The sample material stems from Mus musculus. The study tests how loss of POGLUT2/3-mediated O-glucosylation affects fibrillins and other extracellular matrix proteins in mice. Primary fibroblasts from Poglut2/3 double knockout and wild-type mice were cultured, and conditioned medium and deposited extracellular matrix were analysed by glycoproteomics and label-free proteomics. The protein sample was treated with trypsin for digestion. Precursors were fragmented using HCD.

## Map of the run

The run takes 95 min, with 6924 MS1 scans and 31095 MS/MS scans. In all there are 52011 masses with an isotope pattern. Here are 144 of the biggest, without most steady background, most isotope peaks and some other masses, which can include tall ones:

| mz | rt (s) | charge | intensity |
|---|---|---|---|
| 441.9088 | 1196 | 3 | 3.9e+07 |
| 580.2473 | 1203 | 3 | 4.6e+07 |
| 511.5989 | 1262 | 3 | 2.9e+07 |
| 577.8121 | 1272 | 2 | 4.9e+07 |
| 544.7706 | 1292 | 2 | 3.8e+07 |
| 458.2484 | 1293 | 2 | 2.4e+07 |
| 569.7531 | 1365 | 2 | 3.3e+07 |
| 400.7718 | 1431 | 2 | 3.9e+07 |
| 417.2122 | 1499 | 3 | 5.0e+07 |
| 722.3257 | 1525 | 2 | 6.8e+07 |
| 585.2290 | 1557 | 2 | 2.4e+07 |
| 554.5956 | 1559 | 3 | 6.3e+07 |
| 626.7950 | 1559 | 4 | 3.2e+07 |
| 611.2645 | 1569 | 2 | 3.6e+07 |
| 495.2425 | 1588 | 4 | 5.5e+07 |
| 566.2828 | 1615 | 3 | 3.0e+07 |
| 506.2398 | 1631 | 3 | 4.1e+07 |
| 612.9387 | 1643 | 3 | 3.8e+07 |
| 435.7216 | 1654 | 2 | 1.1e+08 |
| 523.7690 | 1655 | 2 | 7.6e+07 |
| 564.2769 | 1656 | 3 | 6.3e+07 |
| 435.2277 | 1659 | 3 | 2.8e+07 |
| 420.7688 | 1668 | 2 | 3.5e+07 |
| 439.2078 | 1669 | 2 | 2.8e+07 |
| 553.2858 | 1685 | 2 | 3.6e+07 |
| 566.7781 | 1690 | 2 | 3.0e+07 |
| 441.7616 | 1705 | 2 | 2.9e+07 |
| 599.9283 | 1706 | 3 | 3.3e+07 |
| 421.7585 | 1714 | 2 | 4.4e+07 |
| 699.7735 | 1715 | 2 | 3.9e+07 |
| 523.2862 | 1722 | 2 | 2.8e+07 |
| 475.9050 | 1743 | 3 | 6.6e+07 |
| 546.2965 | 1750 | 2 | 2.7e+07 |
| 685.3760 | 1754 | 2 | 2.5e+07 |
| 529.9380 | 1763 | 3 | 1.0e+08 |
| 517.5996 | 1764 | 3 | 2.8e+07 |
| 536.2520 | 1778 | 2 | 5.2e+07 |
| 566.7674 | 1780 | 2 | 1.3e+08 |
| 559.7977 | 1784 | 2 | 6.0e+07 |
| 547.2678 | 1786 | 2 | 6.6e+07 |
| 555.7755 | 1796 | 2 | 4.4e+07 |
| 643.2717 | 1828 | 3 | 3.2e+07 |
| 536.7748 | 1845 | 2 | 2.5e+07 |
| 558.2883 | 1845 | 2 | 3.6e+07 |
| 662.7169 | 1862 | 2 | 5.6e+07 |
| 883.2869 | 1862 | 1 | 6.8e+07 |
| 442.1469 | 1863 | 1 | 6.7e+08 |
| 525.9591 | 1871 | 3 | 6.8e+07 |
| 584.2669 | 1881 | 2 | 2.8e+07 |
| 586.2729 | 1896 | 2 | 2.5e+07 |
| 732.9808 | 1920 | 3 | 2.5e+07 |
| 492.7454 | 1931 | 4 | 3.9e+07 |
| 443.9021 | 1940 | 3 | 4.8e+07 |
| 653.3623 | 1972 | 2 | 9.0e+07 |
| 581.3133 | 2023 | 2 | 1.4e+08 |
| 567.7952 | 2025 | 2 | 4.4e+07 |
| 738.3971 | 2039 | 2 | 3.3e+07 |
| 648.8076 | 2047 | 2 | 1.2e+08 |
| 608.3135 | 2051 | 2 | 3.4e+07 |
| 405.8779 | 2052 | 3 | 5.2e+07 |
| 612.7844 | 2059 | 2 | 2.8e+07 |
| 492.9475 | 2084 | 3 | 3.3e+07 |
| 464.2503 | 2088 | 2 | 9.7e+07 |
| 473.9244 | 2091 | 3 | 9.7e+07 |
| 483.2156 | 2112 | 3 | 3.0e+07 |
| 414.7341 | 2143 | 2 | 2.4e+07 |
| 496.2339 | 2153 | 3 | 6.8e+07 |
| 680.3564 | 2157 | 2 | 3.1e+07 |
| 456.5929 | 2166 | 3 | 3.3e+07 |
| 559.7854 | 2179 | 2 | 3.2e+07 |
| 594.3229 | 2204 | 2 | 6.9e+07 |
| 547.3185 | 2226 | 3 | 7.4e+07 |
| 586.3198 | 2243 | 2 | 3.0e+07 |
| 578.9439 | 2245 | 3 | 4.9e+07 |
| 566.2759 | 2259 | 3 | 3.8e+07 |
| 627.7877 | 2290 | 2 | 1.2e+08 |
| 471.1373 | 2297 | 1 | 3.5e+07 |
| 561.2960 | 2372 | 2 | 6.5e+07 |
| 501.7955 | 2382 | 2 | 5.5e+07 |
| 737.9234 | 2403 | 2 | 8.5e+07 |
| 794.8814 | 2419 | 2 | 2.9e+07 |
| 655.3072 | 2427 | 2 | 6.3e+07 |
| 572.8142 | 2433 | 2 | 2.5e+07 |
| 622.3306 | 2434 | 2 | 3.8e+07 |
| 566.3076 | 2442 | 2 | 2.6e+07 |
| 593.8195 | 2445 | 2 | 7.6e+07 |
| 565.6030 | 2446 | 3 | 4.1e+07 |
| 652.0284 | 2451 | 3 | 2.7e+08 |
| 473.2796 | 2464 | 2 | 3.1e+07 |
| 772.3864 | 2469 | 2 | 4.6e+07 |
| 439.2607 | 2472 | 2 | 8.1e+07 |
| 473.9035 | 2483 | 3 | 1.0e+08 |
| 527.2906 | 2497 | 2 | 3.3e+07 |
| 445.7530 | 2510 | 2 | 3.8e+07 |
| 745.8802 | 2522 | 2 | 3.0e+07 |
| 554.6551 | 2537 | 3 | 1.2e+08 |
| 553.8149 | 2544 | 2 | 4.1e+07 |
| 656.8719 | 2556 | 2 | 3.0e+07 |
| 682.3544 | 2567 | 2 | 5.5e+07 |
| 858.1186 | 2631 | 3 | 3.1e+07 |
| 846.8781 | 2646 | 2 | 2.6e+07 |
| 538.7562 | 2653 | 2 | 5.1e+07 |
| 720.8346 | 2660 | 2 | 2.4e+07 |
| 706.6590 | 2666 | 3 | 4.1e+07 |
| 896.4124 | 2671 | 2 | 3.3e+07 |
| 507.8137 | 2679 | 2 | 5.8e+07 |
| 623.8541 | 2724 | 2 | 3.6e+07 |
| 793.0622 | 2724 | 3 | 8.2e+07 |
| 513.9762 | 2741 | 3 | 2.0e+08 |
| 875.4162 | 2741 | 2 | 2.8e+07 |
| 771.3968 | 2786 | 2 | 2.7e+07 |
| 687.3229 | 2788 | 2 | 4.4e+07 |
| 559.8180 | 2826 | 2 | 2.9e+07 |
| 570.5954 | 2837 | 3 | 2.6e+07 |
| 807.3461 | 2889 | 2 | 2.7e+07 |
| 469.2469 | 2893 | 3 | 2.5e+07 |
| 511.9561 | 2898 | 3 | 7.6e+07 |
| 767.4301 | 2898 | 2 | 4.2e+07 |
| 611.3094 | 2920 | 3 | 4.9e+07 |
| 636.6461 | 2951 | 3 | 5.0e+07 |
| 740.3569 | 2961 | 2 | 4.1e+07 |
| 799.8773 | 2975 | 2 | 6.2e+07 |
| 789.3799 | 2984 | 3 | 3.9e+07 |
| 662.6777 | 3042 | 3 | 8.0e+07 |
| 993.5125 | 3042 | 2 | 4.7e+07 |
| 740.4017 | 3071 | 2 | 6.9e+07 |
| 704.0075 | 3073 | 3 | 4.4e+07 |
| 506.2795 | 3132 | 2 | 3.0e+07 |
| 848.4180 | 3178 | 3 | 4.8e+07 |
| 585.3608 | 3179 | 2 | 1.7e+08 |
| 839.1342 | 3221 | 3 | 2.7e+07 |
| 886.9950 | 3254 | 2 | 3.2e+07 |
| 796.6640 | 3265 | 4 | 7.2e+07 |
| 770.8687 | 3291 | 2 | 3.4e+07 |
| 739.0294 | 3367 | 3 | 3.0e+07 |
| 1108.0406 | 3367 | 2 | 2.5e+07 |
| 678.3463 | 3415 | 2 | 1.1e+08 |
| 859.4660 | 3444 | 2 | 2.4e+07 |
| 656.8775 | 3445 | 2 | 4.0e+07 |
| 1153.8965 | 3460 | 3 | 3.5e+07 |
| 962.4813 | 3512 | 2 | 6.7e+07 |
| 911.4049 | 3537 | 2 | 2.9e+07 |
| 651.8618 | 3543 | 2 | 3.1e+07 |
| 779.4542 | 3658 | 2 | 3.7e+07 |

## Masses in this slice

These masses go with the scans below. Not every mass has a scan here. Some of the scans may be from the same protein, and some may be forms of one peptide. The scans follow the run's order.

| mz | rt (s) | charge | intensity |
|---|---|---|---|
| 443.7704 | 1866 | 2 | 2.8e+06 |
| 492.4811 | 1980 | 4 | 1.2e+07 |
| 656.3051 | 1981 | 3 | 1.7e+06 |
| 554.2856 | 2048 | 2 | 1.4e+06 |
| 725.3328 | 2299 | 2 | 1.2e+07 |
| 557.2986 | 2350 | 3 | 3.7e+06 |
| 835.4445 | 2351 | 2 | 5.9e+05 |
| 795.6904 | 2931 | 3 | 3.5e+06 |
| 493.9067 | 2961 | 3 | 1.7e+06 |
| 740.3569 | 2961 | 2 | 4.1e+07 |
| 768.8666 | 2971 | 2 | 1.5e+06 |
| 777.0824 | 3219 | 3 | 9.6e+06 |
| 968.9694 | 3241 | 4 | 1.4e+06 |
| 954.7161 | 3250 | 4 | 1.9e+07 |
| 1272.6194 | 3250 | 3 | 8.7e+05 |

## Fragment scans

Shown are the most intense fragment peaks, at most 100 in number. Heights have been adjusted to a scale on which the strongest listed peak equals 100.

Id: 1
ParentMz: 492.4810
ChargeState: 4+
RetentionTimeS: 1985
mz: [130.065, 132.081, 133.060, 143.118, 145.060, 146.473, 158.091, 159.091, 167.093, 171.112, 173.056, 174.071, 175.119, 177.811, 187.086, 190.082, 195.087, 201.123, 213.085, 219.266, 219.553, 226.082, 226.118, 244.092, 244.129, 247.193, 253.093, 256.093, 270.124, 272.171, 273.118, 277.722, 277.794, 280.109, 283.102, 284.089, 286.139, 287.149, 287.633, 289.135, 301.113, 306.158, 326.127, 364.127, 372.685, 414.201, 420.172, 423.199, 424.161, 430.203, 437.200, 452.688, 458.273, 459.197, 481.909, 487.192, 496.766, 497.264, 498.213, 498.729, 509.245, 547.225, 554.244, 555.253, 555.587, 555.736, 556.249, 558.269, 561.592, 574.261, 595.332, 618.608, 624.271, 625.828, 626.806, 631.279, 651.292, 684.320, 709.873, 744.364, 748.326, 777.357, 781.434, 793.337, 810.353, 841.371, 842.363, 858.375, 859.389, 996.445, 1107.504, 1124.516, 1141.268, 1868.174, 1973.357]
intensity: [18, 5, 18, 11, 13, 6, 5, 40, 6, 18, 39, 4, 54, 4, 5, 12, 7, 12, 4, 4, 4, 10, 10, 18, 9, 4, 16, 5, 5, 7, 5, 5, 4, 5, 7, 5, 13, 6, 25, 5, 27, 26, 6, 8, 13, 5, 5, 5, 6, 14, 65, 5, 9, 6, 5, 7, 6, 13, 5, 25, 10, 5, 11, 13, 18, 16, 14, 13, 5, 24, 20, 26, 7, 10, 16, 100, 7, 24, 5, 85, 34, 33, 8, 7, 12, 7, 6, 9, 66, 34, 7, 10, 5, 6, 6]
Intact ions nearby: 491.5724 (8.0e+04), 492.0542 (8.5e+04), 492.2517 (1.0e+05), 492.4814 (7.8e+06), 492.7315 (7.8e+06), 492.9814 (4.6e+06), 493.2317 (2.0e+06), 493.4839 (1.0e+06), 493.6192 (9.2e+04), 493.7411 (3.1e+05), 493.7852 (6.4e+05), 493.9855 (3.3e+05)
Ranked matches: {"IGDQWDKQHDLGHMMR": "99%"}
Protein: Fibronectin (Fn1, P11276)
Peak labels:
a2	143.12
GD-28 internal	145.06
y1-17	158.09
Imm-W	159.09
GH-28 internal	167.09
b2	171.11
GD internal	173.06
y1	175.12
GH internal	195.09
DQ internal	244.09
DK internal	244.13
HD internal	253.09
b3	286.14
y4(2+)	287.63
y2-17	289.14
GDQ internal	301.11
y2	306.16
GHM internal	326.13
y6(2+)	372.69
b4	414.20
y3-17	420.17
HDLG internal	423.20
y7(2+)	430.20
y3	437.20
GDQW internal	487.19
y8(2+)	498.73
DKQH internal	509.25
y9-17(2+)	554.24
y4-18	556.25
QWDK internal	558.27
y4	574.26
y15(3+)	618.61
y10(2+)	626.81
y5	631.28
y11(2+)	684.32
y6	744.36
y12(2+)	777.36
y7-17	842.36
y7	859.39
y8	996.45
y9	1124.52

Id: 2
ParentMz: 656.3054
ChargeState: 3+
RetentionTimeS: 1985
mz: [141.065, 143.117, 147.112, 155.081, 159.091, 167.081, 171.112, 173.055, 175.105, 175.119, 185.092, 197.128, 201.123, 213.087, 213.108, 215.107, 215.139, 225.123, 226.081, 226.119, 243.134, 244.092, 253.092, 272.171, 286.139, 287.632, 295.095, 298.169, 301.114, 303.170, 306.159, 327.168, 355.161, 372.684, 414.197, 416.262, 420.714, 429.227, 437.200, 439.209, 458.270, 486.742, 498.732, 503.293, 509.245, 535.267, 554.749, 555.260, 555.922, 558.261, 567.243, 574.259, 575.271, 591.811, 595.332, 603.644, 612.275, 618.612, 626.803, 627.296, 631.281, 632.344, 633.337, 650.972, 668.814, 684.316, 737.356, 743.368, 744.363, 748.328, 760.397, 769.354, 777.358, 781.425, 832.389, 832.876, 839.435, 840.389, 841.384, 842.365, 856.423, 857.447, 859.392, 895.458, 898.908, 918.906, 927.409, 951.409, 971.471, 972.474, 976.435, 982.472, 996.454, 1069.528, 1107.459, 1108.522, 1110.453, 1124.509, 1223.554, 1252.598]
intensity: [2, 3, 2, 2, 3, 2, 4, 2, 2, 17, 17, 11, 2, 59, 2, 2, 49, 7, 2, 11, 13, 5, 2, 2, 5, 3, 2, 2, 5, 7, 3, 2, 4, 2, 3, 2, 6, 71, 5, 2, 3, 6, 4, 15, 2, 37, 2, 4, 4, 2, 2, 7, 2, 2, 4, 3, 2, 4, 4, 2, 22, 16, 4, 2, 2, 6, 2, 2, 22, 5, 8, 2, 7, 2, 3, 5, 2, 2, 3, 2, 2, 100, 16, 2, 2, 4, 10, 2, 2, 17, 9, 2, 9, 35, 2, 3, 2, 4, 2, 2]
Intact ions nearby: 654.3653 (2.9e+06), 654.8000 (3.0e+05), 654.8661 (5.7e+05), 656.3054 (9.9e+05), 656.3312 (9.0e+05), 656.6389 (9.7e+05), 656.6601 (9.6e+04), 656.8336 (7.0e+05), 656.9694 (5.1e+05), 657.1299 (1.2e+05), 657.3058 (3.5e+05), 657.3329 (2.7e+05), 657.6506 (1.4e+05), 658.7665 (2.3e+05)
Same neutral mass as scan 1, in a different charge state and at about the same time. Recurring here: scan 1's y7, y8, y8(2+), y9, y10(2+), y11(2+), y12(2+) and y15(3+).
Ranked matches: {"IGDQWDKQHDLGHMMR": "99%"}
Protein: Fibronectin (Fn1, P11276)
Peak labels:
a2	143.12
Imm-W	159.09
b2	171.11
y1	175.12
b3	286.14
y4(2+)	287.63
GDQ internal	301.11
y2	306.16
y6(2+)	372.68
b4	414.20
y3	437.20
LGHM internal	439.21
y8(2+)	498.73
DKQH internal	509.25
y4	574.26
b10(2+)	612.28
y15(3+)	618.61
y10(2+)	626.80
y5	631.28
b11(2+)	668.81
y11(2+)	684.32
y6	744.36
y12(2+)	777.36
y13-18(2+)	832.39
y13-17(2+)	832.88
y13(2+)	841.38
y7-17	842.37
y7	859.39
y14(2+)	898.91
y15-17(2+)	918.91
y15(2+)	927.41
b8	971.47
y8	996.45
b9	1108.52
y9	1124.51
b10	1223.55
y10	1252.60
Further peaks fit a co-eluting peptide: ELPDPQESIQR, charge 2, m/z 656.33; its peaks: b2 243.13, y3 416.26, y4 503.29, y6 760.40, y7 857.45, y8 972.47, y9 1069.53

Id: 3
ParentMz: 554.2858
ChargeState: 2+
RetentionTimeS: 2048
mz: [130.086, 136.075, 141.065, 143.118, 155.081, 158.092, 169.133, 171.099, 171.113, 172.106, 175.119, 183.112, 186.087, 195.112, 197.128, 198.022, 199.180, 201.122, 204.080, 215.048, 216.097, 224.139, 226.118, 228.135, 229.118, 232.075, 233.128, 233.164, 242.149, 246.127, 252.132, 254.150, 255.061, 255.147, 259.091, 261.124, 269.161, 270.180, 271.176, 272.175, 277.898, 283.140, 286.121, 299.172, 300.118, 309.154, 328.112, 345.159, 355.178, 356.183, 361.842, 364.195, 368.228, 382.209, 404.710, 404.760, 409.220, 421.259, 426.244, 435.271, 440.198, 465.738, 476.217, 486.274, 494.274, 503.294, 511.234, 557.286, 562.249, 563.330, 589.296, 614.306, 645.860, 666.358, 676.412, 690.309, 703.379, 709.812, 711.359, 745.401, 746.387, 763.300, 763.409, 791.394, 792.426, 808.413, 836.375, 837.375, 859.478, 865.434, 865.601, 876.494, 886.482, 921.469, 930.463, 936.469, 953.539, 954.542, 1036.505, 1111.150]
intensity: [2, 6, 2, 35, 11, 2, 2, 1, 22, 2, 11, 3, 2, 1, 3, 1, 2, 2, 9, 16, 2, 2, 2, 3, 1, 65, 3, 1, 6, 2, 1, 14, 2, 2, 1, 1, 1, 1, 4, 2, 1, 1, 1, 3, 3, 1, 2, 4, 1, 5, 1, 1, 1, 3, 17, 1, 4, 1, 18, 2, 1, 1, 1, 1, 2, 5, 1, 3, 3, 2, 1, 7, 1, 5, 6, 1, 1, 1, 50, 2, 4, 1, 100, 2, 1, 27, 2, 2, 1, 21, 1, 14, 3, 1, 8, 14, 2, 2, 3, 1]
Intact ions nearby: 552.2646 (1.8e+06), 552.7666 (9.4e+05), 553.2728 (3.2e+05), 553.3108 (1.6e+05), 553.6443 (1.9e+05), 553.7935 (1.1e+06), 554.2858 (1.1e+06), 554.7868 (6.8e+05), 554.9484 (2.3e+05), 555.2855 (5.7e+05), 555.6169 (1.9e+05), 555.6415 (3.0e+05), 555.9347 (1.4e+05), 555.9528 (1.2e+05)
Ranked matches: {"AC(cam)IPYSQLR": "99%"}
Protein: Fibronectin (Fn1, P11276)
Peak labels:
Imm-Y	136.08
y1-17	158.09
y1	175.12
a2	204.08
b2	232.08
y2-17	271.18
b3	345.16
y6(2+)	382.21
PYSQ internal	476.22
y4	503.29
PYSQL internal	589.30
y5	666.36
y6-18	745.40
y6-17	746.39
y6	763.41
y7	876.49

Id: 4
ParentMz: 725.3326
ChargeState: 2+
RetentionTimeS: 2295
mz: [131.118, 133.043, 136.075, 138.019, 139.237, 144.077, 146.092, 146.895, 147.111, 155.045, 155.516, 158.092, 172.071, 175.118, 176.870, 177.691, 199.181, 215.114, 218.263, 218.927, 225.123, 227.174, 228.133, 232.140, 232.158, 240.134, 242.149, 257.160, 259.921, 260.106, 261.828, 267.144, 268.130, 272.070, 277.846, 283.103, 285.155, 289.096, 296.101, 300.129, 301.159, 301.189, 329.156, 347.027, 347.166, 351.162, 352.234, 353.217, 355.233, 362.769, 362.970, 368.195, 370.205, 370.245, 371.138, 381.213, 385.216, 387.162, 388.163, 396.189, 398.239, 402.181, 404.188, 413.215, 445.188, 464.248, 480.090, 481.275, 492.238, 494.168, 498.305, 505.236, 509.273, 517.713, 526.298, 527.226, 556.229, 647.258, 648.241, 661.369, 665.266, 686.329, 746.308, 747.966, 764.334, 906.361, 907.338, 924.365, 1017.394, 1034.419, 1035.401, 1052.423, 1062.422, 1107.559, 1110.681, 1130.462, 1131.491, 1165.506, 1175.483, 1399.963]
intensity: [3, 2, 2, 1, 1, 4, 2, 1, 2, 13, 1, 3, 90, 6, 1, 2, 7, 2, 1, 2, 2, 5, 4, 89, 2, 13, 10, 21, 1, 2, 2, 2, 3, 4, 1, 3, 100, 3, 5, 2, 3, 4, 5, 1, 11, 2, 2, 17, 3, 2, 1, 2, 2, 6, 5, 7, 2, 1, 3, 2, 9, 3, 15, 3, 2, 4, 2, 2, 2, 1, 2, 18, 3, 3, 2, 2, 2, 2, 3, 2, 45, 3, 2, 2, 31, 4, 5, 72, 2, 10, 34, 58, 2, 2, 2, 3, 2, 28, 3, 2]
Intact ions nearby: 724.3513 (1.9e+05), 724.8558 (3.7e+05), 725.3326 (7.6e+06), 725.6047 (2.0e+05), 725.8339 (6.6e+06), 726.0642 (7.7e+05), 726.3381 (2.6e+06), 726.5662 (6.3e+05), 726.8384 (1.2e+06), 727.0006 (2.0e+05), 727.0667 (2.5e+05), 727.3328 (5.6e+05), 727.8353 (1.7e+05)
Ranked matches: {"GNLLQC(cam)VC(cam)TGN(deam)GR": "99%"}
Protein: Fibronectin (Fn1, P11276)
Peak labels:
Imm-C(cam)	133.04
a2	144.08
b2-17	155.05
y1-17	158.09
b2	172.07
y1	175.12
LL-28 internal	199.18
y2-17	215.11
LL internal	227.17
NL internal	228.13
y2	232.14
LQ internal	242.15
a3	257.16
C(cam)V internal	260.11
b3-18	267.14
b3-17	268.13
b3	285.16
QC(cam) internal	289.10
y3-18	329.16
y3	347.17
LLQ internal	355.23
a4	370.25
b4-17	381.21
y4-17	387.16
QC(cam)V internal	388.16
b4	398.24
LQC(cam) internal	402.18
y4	404.19
a5	498.31
y5	505.24
b5-17	509.27
y9-18(2+)	517.71
b5	526.30
y6-18	647.26
y6-17	648.24
y6	665.27
b6	686.33
y7	764.33
y8-18	906.36
y8-17	907.34
y8	924.37
y9-18	1034.42
y9-17	1035.40
y9	1052.42
y10	1165.51

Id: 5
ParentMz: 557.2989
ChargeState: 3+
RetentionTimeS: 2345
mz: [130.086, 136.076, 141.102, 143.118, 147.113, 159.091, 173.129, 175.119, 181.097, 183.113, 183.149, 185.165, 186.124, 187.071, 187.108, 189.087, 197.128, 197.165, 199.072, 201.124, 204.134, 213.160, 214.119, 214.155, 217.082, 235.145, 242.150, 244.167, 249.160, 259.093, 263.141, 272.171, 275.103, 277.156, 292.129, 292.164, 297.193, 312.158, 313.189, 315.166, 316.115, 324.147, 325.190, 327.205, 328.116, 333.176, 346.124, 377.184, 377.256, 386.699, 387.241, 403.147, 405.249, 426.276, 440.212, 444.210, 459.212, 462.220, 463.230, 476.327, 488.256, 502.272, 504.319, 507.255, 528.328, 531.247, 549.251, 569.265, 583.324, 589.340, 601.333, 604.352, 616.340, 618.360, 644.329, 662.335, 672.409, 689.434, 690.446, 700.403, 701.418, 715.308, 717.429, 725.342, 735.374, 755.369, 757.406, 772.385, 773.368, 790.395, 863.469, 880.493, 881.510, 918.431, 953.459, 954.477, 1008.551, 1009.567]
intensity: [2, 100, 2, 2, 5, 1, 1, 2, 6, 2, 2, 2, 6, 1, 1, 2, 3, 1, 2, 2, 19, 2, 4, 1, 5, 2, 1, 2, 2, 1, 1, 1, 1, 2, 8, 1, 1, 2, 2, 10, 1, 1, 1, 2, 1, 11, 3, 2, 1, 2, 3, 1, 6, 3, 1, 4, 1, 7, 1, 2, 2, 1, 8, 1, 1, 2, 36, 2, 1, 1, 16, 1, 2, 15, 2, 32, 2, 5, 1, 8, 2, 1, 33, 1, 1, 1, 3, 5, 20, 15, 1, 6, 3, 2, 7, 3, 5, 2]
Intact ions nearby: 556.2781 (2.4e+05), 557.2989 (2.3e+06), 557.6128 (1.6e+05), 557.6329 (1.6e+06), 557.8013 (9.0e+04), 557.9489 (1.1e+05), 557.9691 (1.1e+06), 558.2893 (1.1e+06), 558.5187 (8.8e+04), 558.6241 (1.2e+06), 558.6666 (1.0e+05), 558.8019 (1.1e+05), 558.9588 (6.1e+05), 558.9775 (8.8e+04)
Ranked matches: {"KYIVNVYQISEEGK": "99%"}
Protein: Fibronectin (Fn1, P11276)
Peak labels:
y1-17	130.09
Imm-Y	136.08
y1	147.11
IS-28 internal	173.13
IS-18 internal	183.11
IV-28 internal	185.17
y2-18	186.12
EG internal	187.07
y2-17	187.11
SE-28 internal	189.09
SE-18 internal	199.07
IS internal	201.12
y2	204.13
IV internal	213.16
VN internal	214.12
QI-28 internal	214.16
SE internal	217.08
VY-28 internal	235.15
QI internal	242.15
YI-28 internal	249.16
EE internal	259.09
VY internal	263.14
YI internal	277.16
YQ internal	292.13
b2	292.16
VNV internal	313.19
y3-18	315.17
EEG internal	316.12
IVN internal	327.21
SEE-18 internal	328.12
y3	333.18
SEE internal	346.12
NVY internal	377.18
a3	377.26
y7-18(2+)	386.70
b3-18	387.24
SEEG internal	403.15
b3	405.25
y4-18	444.21
ISEE internal	459.21
y4	462.22
b4	504.32
y5	549.25
b5-17	601.33
b5	618.36
y6-18	644.33
y6	662.34
a6	689.43
b6-17	700.40
b6	717.43
y7-18	772.39
y7-17	773.37
y7	790.40
b7-17	863.47
b7	880.49
y8	953.46
b8	1008.55

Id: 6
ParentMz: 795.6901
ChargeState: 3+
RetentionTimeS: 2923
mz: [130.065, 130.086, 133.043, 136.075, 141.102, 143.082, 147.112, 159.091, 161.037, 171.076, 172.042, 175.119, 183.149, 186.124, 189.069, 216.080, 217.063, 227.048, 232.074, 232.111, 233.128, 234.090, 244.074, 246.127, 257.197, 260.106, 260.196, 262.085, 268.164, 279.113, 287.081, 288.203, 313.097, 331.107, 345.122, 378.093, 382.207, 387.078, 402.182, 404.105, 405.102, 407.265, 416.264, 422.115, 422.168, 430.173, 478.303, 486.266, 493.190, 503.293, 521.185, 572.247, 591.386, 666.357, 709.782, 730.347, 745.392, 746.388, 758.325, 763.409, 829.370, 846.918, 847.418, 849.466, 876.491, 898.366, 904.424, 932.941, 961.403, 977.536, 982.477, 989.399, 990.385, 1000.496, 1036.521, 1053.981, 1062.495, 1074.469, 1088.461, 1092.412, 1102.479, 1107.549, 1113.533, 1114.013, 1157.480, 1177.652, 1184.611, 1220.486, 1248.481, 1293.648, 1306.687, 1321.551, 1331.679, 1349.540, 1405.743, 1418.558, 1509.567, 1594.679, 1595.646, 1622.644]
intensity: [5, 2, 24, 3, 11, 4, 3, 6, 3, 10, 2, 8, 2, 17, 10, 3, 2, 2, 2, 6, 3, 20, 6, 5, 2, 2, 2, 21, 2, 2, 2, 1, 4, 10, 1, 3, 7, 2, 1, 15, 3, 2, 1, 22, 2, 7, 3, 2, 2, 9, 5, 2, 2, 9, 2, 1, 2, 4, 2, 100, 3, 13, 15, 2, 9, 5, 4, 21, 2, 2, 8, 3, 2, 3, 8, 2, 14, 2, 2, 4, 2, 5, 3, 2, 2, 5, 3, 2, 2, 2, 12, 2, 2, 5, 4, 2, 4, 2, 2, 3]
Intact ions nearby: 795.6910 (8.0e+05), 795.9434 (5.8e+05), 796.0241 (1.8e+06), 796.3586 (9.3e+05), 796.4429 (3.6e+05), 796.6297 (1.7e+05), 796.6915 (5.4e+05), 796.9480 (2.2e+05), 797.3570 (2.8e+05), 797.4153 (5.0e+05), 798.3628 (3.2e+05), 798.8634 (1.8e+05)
Compared with scan 3, the neutral mass is about 1277.49 Da heavier. Recurring here: that scan's y1, y4, y5, y6, y6(2+) and y7. Shifted by that mass: scan 3's b2 to 1509.57 (b13 here), b3 to 1622.64 (b14 here).
Ranked matches: {"C(cam)TC(cam)VGN(deam)GRGEWAC(cam)IPYSQLR": "90%"}
Protein: Fibronectin (Fn1, P11276)
Peak labels:
a1	133.04
Imm-Y	136.08
Imm-W	159.09
y1	175.12
AC(cam) internal	232.07
C(cam)V-28 internal	232.11
a2	234.09
b2-18	244.07
C(cam)V internal	260.11
b2	262.09
y2	288.20
y6(2+)	382.21
b3-18	404.11
y3	416.26
b3	422.12
y4-17	486.27
a4	493.19
y4	503.29
b4	521.19
y5	666.36
y6-18	745.39
y6-17	746.39
y6	763.41
y14(2+)	846.92
y14(2+)+i	847.42
y7	876.49
y15(2+)	904.42
y16(2+)	932.94
y17(2+)	982.48
y8	1036.52
y18-17(2+)	1053.98
y18(2+)	1062.50
b10	1092.41
y9	1107.55
y10	1293.65
b12	1349.54
b13	1509.57
b14	1622.64

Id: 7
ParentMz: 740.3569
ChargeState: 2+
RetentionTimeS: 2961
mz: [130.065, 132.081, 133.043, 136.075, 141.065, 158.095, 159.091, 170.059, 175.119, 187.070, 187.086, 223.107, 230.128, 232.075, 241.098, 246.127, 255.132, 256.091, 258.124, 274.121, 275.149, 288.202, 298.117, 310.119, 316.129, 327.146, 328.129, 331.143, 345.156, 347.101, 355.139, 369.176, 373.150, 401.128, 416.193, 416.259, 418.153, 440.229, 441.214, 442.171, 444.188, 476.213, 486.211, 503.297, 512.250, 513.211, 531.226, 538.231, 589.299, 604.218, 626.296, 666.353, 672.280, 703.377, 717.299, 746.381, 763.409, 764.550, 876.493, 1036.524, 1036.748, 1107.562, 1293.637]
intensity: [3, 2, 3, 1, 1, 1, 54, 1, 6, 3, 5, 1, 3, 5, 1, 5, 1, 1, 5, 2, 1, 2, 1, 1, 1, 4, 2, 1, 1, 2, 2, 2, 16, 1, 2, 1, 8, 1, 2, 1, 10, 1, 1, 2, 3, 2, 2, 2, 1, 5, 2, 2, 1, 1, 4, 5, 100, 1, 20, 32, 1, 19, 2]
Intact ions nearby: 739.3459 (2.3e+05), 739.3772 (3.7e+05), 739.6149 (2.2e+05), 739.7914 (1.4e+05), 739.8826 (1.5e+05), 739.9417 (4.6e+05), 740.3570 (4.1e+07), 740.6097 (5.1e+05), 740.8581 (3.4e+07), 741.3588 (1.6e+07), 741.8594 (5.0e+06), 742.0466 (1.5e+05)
Compared with scan 3, the neutral mass is about 372.14 Da heavier. Shared peaks include scan 3's y1, y4, y5, y6 and y7. Shifted by that mass: that scan's b2 to 604.22 (b5 here), b3 to 717.30 (b6 here).
Ranked matches: {"GEWAC(cam)IPYSQLR": "99%"}
Protein: Fibronectin (Fn1, P11276)
Peak labels:
Imm-C(cam)	133.04
Imm-Y	136.08
y1-17	158.10
Imm-W	159.09
y1	175.12
b2	187.07
WA-28 internal	230.13
AC(cam) internal	232.08
C(cam)I-28 internal	246.13
WA internal	258.12
C(cam)I internal	274.12
y2	288.20
EW-18 internal	298.12
EW internal	316.13
a3	345.16
b3-18	355.14
b3	373.15
a4	416.19
y3	416.26
WAC(cam) internal	418.15
b4	444.19
PYSQ internal	476.21
y4	503.30
PYSQL internal	589.30
b5	604.22
y5	666.35
b6	717.30
y6-17	746.38
y6	763.41
y7	876.49
y8	1036.52
y9	1107.56
y10	1293.64

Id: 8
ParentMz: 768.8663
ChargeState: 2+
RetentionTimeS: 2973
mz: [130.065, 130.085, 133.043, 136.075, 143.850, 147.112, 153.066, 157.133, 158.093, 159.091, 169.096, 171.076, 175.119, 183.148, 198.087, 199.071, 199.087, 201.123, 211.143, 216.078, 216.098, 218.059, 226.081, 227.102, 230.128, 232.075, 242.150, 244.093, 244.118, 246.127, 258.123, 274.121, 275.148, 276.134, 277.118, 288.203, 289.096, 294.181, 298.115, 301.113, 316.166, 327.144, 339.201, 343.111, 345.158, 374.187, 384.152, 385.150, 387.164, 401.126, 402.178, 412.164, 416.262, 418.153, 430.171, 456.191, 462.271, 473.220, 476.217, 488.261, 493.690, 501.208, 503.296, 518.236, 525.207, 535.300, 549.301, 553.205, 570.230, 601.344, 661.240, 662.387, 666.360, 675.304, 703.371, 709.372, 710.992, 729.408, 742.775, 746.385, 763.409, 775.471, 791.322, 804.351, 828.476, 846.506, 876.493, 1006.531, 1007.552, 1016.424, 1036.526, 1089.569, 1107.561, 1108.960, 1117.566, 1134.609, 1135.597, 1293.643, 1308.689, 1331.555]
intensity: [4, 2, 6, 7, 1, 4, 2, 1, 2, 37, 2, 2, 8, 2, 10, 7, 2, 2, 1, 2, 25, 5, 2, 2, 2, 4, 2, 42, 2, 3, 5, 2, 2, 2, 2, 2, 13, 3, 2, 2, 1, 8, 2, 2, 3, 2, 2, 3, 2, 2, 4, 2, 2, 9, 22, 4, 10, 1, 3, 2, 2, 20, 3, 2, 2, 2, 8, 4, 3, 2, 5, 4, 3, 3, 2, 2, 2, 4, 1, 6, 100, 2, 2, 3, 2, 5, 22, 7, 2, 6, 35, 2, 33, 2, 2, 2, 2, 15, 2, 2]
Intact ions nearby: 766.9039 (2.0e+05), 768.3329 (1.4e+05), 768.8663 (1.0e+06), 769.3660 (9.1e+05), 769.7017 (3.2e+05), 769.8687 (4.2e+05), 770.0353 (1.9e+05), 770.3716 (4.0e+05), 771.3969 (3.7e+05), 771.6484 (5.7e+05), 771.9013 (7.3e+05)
Against scan 7, the neutral mass is about 57.02 Da heavier. Shared peaks include that scan's y3, y4, y5, y6, y7, y8, y9 and y10. Moved by the same mass: scan 7's b2 to 244.09, b3 to 430.17, b4 to 501.21, b5 to 661.24.
Ranked matches: {"(cam)-GEWAC(cam)IPYSQLR": "70%", "another sequence or form": "30%"}
Protein: Fibronectin (Fn1, P11276), if the peptide is right
Peak labels:
Imm-C(cam)	133.04
Imm-Y	136.08
y1-17	158.09
Imm-W	159.09
y1	175.12
IP-28 internal	183.15
IP internal	211.14
a2	216.10
b2-18	226.08
WA-28 internal	230.13
AC(cam) internal	232.08
QL internal	242.15
b2	244.09
C(cam)I-28 internal	246.13
WA internal	258.12
C(cam)I internal	274.12
y2	288.20
AC(cam)I internal	345.16
EWA internal	387.16
a3	402.18
b3-18	412.16
y3	416.26
WAC(cam) internal	418.15
b3	430.17
PYSQ internal	476.22
b4	501.21
y4	503.30
b5	661.24
y5	666.36
y6-17	746.39
y6	763.41
y7	876.49
b8-18	1016.42
y8	1036.53
y9	1107.56
y10	1293.64

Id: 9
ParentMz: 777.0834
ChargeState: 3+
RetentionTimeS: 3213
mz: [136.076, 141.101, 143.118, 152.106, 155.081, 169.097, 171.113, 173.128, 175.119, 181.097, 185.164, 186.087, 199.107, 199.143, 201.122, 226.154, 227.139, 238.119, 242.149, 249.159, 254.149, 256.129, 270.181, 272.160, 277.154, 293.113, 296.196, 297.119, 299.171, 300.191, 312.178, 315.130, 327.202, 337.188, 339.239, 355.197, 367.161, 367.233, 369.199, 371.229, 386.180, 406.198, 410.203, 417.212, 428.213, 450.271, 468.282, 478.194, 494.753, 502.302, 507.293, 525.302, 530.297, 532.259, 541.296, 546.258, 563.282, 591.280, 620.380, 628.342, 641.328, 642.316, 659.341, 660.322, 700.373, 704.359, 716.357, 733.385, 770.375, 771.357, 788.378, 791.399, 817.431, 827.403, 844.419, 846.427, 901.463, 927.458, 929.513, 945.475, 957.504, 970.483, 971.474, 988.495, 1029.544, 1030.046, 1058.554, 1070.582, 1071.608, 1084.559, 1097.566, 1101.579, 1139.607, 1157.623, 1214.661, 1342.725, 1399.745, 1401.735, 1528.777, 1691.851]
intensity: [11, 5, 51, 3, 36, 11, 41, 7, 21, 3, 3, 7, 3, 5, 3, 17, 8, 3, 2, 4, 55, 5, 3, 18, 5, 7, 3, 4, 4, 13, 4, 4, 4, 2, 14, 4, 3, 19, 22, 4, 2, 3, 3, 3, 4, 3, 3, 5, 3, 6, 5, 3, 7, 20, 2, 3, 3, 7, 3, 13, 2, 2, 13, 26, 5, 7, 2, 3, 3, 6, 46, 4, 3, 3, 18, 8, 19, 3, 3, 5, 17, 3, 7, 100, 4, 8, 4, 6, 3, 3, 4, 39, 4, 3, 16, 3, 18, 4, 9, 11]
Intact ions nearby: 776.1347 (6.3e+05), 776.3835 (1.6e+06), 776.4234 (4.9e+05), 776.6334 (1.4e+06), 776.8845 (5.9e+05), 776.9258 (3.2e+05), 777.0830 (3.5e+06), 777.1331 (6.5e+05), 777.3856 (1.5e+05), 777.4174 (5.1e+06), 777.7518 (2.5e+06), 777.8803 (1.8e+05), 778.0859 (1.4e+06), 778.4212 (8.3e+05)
Ranked matches: {"GLTPGVIYEGQLISIQQYGHR": "98%"}
Protein: Fibronectin (Fn1, P11276)
Peak labels:
Imm-Y	136.08
a2	143.12
PG internal	155.08
b2	171.11
IS-28 internal	173.13
y1	175.12
TP-18 internal	181.10
GQ internal	186.09
TP internal	199.11
IS internal	201.12
TPG-18 internal	238.12
QL internal	242.15
IY-28 internal	249.16
b3-18	254.15
TPG internal	256.13
GVI internal	270.18
b3	272.16
IY internal	277.15
YE internal	293.11
EGQ-18 internal	297.12
GQL internal	299.17
y2	312.18
EGQ internal	315.13
TPGV internal	355.20
PGVI internal	367.23
y3	369.20
y6-17(2+)	386.18
IYE internal	406.20
EGQL internal	428.21
YEGQ internal	478.19
y8(2+)	494.75
b6-18	507.29
b6	525.30
PGVIY internal	530.30
y4	532.26
b7-18	620.38
PGVIYE internal	659.34
y5	660.32
y12(2+)	700.37
y6-17	771.36
y6	788.38
y14(2+)	846.43
y7	901.46
y8-18	970.48
y8-17	971.47
y8	988.50
y18(2+)	1029.54
y18(2+)+i	1030.05
y9-17	1084.56
b11-18	1097.57
y9	1101.58
y10	1214.66
y11	1342.73
y12	1399.75
y13	1528.78
y14	1691.85

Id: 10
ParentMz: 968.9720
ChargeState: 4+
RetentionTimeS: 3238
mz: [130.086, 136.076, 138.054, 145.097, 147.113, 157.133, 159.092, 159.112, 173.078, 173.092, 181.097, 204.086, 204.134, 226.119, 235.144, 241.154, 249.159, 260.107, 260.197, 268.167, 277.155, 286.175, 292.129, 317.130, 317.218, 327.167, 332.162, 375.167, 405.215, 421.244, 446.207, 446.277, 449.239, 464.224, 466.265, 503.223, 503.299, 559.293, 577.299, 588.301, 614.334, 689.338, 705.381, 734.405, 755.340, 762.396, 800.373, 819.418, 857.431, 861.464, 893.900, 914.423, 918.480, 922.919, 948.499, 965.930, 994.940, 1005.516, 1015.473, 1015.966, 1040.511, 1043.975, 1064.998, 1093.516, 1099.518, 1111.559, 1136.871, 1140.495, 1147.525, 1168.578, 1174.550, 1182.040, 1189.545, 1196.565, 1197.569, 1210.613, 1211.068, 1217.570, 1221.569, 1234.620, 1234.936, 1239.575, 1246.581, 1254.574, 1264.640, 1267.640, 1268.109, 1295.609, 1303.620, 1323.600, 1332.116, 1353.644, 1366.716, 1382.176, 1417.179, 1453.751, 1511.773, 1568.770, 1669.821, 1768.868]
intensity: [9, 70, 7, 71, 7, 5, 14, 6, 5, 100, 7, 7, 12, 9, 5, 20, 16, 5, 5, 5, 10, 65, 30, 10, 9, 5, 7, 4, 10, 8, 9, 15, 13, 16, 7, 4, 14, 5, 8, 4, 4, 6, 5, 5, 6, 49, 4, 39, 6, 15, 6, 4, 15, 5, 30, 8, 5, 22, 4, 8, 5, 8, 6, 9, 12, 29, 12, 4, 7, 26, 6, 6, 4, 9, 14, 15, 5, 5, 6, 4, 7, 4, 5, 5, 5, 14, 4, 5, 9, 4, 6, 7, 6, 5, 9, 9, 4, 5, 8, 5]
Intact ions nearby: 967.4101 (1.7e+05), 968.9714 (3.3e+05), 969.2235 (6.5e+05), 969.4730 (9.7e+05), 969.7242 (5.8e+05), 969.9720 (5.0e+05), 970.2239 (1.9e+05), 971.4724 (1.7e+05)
Ranked matches: {"TAIYQPQTHPQPAPYGH(cam)C(cam)VTDSGVVYSVGMQWLK": "60%", "another sequence or form": "40%"}
Protein: Fibronectin (Fn1, P11276), if the peptide is right
Peak labels:
y1-17	130.09
Imm-Y	136.08
a2	145.10
y1	147.11
Imm-W	159.09
b2	173.09
QP internal	226.12
IY-28 internal	249.16
C(cam)V internal	260.11
y2	260.20
b3-18	268.17
IY internal	277.16
b3	286.18
YQ internal	292.13
GMQ internal	317.13
PQT internal	327.17
APY internal	332.16
SVGM internal	375.17
IYQ internal	405.22
a4	421.24
y3	446.28
b4	449.24
PQTH internal	464.22
b5	577.30
PQTHPQ internal	689.34
y5	705.38
y6	762.40
y7	861.46
y8	948.50
b9	1040.51
b18-18(2+)	1043.98
b19-18(2+)	1093.52
y29(3+)	1099.52
y9	1111.56
y31(3+)	1196.57
y23-18(2+)	1295.61
b24-17(2+)	1323.60
b24(2+)	1332.12
y12	1366.72
y25(2+)	1417.18
y13	1453.75
y14	1568.77
y15	1669.82

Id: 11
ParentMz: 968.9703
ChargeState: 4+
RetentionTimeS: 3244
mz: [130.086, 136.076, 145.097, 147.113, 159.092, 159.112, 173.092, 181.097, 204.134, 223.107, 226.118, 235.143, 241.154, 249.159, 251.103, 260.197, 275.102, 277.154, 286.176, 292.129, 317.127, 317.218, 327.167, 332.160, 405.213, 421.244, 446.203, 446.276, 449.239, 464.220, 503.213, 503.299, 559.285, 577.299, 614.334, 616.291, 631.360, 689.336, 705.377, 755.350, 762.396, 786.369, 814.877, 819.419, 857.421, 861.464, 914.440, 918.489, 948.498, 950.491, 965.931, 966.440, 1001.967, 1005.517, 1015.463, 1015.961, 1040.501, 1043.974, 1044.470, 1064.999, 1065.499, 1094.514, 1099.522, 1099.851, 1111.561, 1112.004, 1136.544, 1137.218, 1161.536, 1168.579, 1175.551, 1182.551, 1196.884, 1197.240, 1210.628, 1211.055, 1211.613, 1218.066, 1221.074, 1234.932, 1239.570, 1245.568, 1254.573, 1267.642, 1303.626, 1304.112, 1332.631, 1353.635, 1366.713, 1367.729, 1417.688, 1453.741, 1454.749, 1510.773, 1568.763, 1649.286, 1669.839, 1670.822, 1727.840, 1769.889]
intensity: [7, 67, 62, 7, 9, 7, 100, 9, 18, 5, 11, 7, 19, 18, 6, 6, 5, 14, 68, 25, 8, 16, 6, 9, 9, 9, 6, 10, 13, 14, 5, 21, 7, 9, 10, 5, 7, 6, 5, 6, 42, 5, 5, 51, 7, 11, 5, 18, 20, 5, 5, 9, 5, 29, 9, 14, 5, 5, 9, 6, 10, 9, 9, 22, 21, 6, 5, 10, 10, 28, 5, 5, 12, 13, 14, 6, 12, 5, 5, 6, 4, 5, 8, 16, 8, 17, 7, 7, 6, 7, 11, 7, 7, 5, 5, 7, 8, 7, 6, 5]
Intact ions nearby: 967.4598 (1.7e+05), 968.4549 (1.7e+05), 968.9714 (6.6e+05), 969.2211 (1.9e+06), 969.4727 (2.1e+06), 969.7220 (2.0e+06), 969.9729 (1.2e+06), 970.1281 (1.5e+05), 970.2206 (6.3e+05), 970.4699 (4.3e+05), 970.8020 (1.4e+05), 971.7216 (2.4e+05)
Ranked matches: {"TAIYQPQTHPQPAPYGHC(cam)VTDSGVVYSVGMQWLK(cam)": "50%", "TAIYQPQTHPQPAPYGH(cam)C(cam)VTDSGVVYSVGMQWLK": "10%", "TAIYQPQTH(cam)PQPAPYGHC(cam)VTDSGVVYSVGMQWLK": "5%", "another sequence or form": "35%"}
The peaks do not settle the modification site.
Protein: Fibronectin (Fn1, P11276), if the peptide is right
Peak labels, taking the likeliest candidate:
Imm-Y	136.08
a2	145.10
Imm-W	159.09
y2(2+)	159.11
b2	173.09
y1	204.13
YS-28 internal	223.11
QP internal	226.12
IY-28 internal	249.16
YS internal	251.10
IY internal	277.15
b3	286.18
YQ internal	292.13
GMQ internal	317.13
y2	317.22
PQT internal	327.17
APY internal	332.16
IYQ internal	405.21
a4	421.24
b4	449.24
y3	503.30
b5-18	559.29
b5	577.30
y4-17	614.33
y4	631.36
PQTHPQ internal	689.34
y5	762.40
y6	819.42
y7	918.49
y8	1005.52
b18-18(2+)	1015.46
b18-17(2+)	1015.96
b19-18(2+)	1065.00
b19-17(2+)	1065.50
y29(3+)	1099.52
y29(3+)+i	1099.85
y9	1168.58
b23-17(2+)	1245.57
y10	1267.64
y11	1366.71
y13	1510.77

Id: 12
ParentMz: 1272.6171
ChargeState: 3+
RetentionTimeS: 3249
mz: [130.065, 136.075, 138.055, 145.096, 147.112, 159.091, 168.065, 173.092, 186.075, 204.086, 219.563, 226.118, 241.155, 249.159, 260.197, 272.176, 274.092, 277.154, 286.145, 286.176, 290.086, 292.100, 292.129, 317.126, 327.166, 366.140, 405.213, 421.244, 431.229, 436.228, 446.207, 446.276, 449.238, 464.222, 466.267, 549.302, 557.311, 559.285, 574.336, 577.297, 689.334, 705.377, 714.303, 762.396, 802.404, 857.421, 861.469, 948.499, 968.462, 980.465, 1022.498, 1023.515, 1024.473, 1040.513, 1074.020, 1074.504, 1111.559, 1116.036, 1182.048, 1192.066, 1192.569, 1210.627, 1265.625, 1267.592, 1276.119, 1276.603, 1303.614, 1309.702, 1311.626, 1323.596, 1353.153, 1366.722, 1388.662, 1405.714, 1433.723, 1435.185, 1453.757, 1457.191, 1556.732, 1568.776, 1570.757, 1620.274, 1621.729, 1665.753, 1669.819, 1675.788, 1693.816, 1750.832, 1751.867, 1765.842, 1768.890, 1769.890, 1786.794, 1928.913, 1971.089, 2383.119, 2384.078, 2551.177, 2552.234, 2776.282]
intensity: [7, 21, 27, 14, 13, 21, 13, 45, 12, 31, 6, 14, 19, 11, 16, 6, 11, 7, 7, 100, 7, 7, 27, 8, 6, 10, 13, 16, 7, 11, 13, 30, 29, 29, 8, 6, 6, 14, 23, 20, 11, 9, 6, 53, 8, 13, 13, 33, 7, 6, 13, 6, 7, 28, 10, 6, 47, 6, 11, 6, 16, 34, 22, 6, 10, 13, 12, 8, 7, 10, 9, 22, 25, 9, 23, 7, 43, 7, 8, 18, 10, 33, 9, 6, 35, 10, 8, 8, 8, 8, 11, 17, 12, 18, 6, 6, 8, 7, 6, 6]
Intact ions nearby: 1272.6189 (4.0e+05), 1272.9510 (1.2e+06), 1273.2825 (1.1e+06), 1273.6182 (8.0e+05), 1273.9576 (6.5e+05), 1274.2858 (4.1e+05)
Ranked matches: {"TAIYQPQTHPQPAPYGHC(cam)VTDSGVVYSVGMQWLK": "99%"}
Protein: Fibronectin (Fn1, P11276)
Peak labels:
Imm-Y	136.08
a2	145.10
y1	147.11
Imm-W	159.09
b2	173.09
QP internal	226.12
IY-28 internal	249.16
y2	260.20
IY internal	277.15
b3	286.18
YQ internal	292.13
GMQ internal	317.13
PQT internal	327.17
IYQ internal	405.21
a4	421.24
y7(2+)	431.23
y3	446.28
b4	449.24
PQTH internal	464.22
a5	549.30
y4-17	557.31
b5-18	559.29
y4	574.34
b5	577.30
PQTHPQ internal	689.33
y5	705.38
PYGHC(cam)V internal	714.30
y6	762.40
b7	802.40
y7	861.47
y8	948.50
b9-18	1022.50
b18(2+)	1024.47
b9	1040.51
b19(2+)	1074.02
y9	1111.56
b20-17(2+)	1116.04
b21(2+)	1182.05
y21(2+)	1192.07
y21(2+)+i	1192.57
y10	1210.63
b11	1265.63
y23-17(2+)	1267.59
y23(2+)	1276.12
b24(2+)	1303.61
y11	1309.70
b25(2+)	1353.15
y12	1366.72
y25(2+)	1388.66
a13	1405.71
b13	1433.72
y13	1453.76
y26(2+)	1457.19
y14	1568.78
y29(2+)	1620.27
b30(2+)	1621.73
y15	1669.82
y30-17(2+)	1675.79
b15	1693.82
b16	1750.83
y16-17	1751.87
y31(2+)	1765.84
y16	1768.89
y16+i	1769.89
y17	1928.91
y21	2383.12
y23	2551.18
y25	2776.28

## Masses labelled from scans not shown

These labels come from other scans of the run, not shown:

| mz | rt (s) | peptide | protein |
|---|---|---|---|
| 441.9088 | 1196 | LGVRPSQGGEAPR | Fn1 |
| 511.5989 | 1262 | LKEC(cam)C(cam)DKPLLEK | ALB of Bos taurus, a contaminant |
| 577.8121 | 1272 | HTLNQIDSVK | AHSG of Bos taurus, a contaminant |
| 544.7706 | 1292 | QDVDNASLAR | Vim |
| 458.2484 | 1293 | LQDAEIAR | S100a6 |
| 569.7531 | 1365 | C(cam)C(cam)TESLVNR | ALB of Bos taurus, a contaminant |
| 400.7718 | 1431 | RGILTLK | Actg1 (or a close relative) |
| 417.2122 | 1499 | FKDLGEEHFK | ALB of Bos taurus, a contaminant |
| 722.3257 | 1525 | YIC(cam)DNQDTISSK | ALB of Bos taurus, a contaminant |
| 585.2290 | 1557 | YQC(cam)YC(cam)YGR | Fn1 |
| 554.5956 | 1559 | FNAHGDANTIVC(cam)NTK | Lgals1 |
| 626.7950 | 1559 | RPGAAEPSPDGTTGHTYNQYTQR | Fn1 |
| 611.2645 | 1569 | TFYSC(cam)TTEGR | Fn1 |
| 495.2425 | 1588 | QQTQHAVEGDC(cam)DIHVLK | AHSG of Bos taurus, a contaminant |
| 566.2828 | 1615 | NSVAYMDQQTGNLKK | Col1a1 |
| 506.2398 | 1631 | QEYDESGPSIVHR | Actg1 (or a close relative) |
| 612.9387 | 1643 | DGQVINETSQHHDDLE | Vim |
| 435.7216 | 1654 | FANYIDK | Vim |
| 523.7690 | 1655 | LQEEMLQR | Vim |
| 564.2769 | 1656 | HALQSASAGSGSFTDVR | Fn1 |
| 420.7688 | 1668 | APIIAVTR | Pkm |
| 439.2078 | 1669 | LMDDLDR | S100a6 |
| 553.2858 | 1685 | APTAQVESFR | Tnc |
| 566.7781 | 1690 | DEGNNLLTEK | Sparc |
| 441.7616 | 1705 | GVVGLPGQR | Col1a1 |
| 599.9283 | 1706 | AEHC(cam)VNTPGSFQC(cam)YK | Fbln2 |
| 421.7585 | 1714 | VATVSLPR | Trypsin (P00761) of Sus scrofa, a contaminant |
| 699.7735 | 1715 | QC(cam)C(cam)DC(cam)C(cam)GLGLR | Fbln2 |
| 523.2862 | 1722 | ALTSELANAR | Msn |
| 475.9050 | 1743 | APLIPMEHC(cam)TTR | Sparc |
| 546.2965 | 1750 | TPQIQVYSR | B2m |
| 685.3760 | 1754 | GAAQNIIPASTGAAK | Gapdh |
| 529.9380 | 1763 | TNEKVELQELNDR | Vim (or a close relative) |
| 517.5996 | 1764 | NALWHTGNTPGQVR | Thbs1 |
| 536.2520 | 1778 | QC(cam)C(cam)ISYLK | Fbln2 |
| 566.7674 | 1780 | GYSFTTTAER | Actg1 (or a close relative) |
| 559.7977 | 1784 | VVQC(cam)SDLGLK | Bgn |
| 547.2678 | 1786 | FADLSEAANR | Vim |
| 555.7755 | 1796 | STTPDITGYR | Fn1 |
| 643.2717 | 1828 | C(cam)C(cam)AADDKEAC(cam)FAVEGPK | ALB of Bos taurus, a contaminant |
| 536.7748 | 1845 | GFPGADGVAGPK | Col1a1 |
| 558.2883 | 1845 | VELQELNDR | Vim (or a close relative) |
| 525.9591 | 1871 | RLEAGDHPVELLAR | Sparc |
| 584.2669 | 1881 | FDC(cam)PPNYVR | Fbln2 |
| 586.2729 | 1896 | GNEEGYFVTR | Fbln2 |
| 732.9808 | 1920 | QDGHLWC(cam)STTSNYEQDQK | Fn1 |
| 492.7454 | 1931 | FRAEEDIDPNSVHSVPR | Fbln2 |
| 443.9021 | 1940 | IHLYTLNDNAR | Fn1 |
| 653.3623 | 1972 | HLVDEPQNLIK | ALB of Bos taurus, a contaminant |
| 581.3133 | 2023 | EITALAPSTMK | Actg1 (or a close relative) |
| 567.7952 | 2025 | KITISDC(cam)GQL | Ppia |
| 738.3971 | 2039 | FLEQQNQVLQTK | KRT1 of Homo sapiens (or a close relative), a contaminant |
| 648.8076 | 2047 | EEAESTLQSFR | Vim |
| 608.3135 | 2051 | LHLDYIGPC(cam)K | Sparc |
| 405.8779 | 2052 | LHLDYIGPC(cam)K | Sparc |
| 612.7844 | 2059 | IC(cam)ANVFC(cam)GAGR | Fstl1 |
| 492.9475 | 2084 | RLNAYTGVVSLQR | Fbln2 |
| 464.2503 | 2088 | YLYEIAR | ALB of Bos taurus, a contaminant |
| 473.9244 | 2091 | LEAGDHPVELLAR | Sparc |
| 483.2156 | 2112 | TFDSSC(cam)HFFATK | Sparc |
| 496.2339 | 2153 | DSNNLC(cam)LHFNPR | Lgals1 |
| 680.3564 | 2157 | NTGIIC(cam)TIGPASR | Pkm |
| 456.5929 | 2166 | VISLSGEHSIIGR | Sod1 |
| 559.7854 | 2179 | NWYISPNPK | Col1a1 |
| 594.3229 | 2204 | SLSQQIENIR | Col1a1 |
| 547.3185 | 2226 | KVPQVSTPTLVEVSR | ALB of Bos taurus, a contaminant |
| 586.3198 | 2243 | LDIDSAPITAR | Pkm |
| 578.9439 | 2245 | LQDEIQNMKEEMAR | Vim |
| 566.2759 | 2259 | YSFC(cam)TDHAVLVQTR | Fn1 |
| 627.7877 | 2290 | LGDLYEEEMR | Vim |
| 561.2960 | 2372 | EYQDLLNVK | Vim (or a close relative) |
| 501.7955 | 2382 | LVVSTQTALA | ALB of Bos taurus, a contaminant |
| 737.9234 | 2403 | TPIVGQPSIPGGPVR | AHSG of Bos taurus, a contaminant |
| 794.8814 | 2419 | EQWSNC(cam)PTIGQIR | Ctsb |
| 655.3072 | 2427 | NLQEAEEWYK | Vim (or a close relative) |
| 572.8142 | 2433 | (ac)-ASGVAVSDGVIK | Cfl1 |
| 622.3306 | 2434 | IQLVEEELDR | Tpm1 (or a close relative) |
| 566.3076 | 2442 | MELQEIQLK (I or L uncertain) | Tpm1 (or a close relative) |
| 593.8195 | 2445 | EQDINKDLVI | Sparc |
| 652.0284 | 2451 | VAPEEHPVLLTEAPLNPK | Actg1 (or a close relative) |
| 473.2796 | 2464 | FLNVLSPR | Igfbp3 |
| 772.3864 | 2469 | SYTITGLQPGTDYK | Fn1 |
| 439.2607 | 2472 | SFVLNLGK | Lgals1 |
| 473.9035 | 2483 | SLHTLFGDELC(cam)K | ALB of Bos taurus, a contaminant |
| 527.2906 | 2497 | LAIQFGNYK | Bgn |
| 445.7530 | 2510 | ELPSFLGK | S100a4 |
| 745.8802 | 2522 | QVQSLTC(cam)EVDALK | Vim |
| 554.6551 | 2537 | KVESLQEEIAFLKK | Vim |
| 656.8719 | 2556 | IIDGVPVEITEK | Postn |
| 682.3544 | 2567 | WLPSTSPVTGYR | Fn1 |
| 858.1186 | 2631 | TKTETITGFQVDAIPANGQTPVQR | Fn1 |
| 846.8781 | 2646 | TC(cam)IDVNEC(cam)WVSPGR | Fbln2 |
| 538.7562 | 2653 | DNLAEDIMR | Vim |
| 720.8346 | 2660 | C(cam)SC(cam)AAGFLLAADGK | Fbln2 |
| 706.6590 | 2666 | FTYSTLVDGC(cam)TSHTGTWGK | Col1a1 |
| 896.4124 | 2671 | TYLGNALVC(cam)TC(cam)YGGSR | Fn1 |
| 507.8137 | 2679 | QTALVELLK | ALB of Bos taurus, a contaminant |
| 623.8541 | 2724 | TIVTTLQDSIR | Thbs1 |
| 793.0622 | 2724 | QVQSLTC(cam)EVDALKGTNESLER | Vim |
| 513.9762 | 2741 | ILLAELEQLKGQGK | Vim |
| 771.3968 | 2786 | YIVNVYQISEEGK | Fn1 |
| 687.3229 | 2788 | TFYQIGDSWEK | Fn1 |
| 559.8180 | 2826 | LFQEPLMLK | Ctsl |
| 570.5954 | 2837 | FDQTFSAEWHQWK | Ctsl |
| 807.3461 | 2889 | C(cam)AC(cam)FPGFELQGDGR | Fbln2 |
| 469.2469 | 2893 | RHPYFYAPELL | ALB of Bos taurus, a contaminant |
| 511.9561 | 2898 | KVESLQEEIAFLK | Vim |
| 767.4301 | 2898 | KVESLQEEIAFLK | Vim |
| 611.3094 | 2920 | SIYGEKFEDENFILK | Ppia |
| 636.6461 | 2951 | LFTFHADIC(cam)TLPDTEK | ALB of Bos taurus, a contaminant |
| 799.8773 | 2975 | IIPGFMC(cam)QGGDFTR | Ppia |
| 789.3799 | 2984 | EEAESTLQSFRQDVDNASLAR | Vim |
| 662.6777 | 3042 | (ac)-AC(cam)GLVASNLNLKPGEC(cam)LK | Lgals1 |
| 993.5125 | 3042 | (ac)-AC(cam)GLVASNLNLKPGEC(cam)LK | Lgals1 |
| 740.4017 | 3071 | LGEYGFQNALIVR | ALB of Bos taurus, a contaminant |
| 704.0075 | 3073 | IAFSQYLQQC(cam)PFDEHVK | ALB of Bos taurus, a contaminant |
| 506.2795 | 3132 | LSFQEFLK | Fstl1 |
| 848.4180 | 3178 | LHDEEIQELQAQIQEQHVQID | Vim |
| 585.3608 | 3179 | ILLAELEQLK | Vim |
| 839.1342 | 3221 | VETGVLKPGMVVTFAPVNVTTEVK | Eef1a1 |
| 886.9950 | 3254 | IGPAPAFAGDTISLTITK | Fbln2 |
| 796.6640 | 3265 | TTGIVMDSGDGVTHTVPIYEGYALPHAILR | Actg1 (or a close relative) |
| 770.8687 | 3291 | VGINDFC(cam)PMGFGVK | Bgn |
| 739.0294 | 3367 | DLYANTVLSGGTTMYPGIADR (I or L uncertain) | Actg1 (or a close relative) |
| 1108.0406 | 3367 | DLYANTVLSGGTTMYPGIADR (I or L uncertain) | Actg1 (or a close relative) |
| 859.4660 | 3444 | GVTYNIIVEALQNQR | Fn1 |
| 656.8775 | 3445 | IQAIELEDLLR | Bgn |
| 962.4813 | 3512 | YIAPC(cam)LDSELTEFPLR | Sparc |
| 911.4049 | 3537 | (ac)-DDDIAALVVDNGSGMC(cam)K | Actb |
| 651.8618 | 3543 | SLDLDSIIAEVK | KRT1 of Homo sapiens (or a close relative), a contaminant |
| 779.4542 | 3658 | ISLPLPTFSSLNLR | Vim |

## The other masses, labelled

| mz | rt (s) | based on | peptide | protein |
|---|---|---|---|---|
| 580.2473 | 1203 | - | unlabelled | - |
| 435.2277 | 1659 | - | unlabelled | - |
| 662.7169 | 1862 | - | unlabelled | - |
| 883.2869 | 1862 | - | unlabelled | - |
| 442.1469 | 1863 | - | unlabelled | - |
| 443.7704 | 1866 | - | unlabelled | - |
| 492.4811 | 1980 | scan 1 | IGDQWDKQHDLGHMMR | Fn1 |
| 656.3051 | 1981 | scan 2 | IGDQWDKQHDLGHMMR | Fn1 |
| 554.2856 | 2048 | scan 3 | AC(cam)IPYSQLR | Fn1 |
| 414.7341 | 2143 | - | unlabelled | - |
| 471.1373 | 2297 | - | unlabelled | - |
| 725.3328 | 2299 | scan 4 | GNLLQC(cam)VC(cam)TGN(deam)GR | Fn1 |
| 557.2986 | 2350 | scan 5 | KYIVNVYQISEEGK | Fn1 |
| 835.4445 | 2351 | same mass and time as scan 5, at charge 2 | KYIVNVYQISEEGK | Fn1 |
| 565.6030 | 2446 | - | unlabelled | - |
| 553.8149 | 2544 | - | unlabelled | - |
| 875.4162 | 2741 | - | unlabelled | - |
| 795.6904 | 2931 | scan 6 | C(cam)TC(cam)VGN(deam)GRGEWAC(cam)IPYSQLR | Fn1 |
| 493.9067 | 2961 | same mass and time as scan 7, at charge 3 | GEWAC(cam)IPYSQLR | Fn1 |
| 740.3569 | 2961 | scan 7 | GEWAC(cam)IPYSQLR | Fn1 |
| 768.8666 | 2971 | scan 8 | (cam)-GEWAC(cam)IPYSQLR (uncertain) | Fn1, if the peptide is right |
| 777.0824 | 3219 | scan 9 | GLTPGVIYEGQLISIQQYGHR | Fn1 |
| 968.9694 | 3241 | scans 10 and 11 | TAIYQPQTHPQPAPYGH(cam)C(cam)VTDSGVVYSVGMQWLK (uncertain) | Fn1, if the peptide is right |
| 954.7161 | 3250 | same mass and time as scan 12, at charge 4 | TAIYQPQTHPQPAPYGHC(cam)VTDSGVVYSVGMQWLK | Fn1 |
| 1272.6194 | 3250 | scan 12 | TAIYQPQTHPQPAPYGHC(cam)VTDSGVVYSVGMQWLK | Fn1 |
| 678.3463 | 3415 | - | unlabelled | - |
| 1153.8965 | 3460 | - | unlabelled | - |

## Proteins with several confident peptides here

- Scans 1, 2, 3, 4, 5, 6, 7, 9 and 12: 8 peptides of Fibronectin (Fn1, P11276). These scans cover residues 254-266, 291-324, 480-515, 670-690 and 784-797 of its 2477 residues. Scans 8, 10 and 11 may belong here too.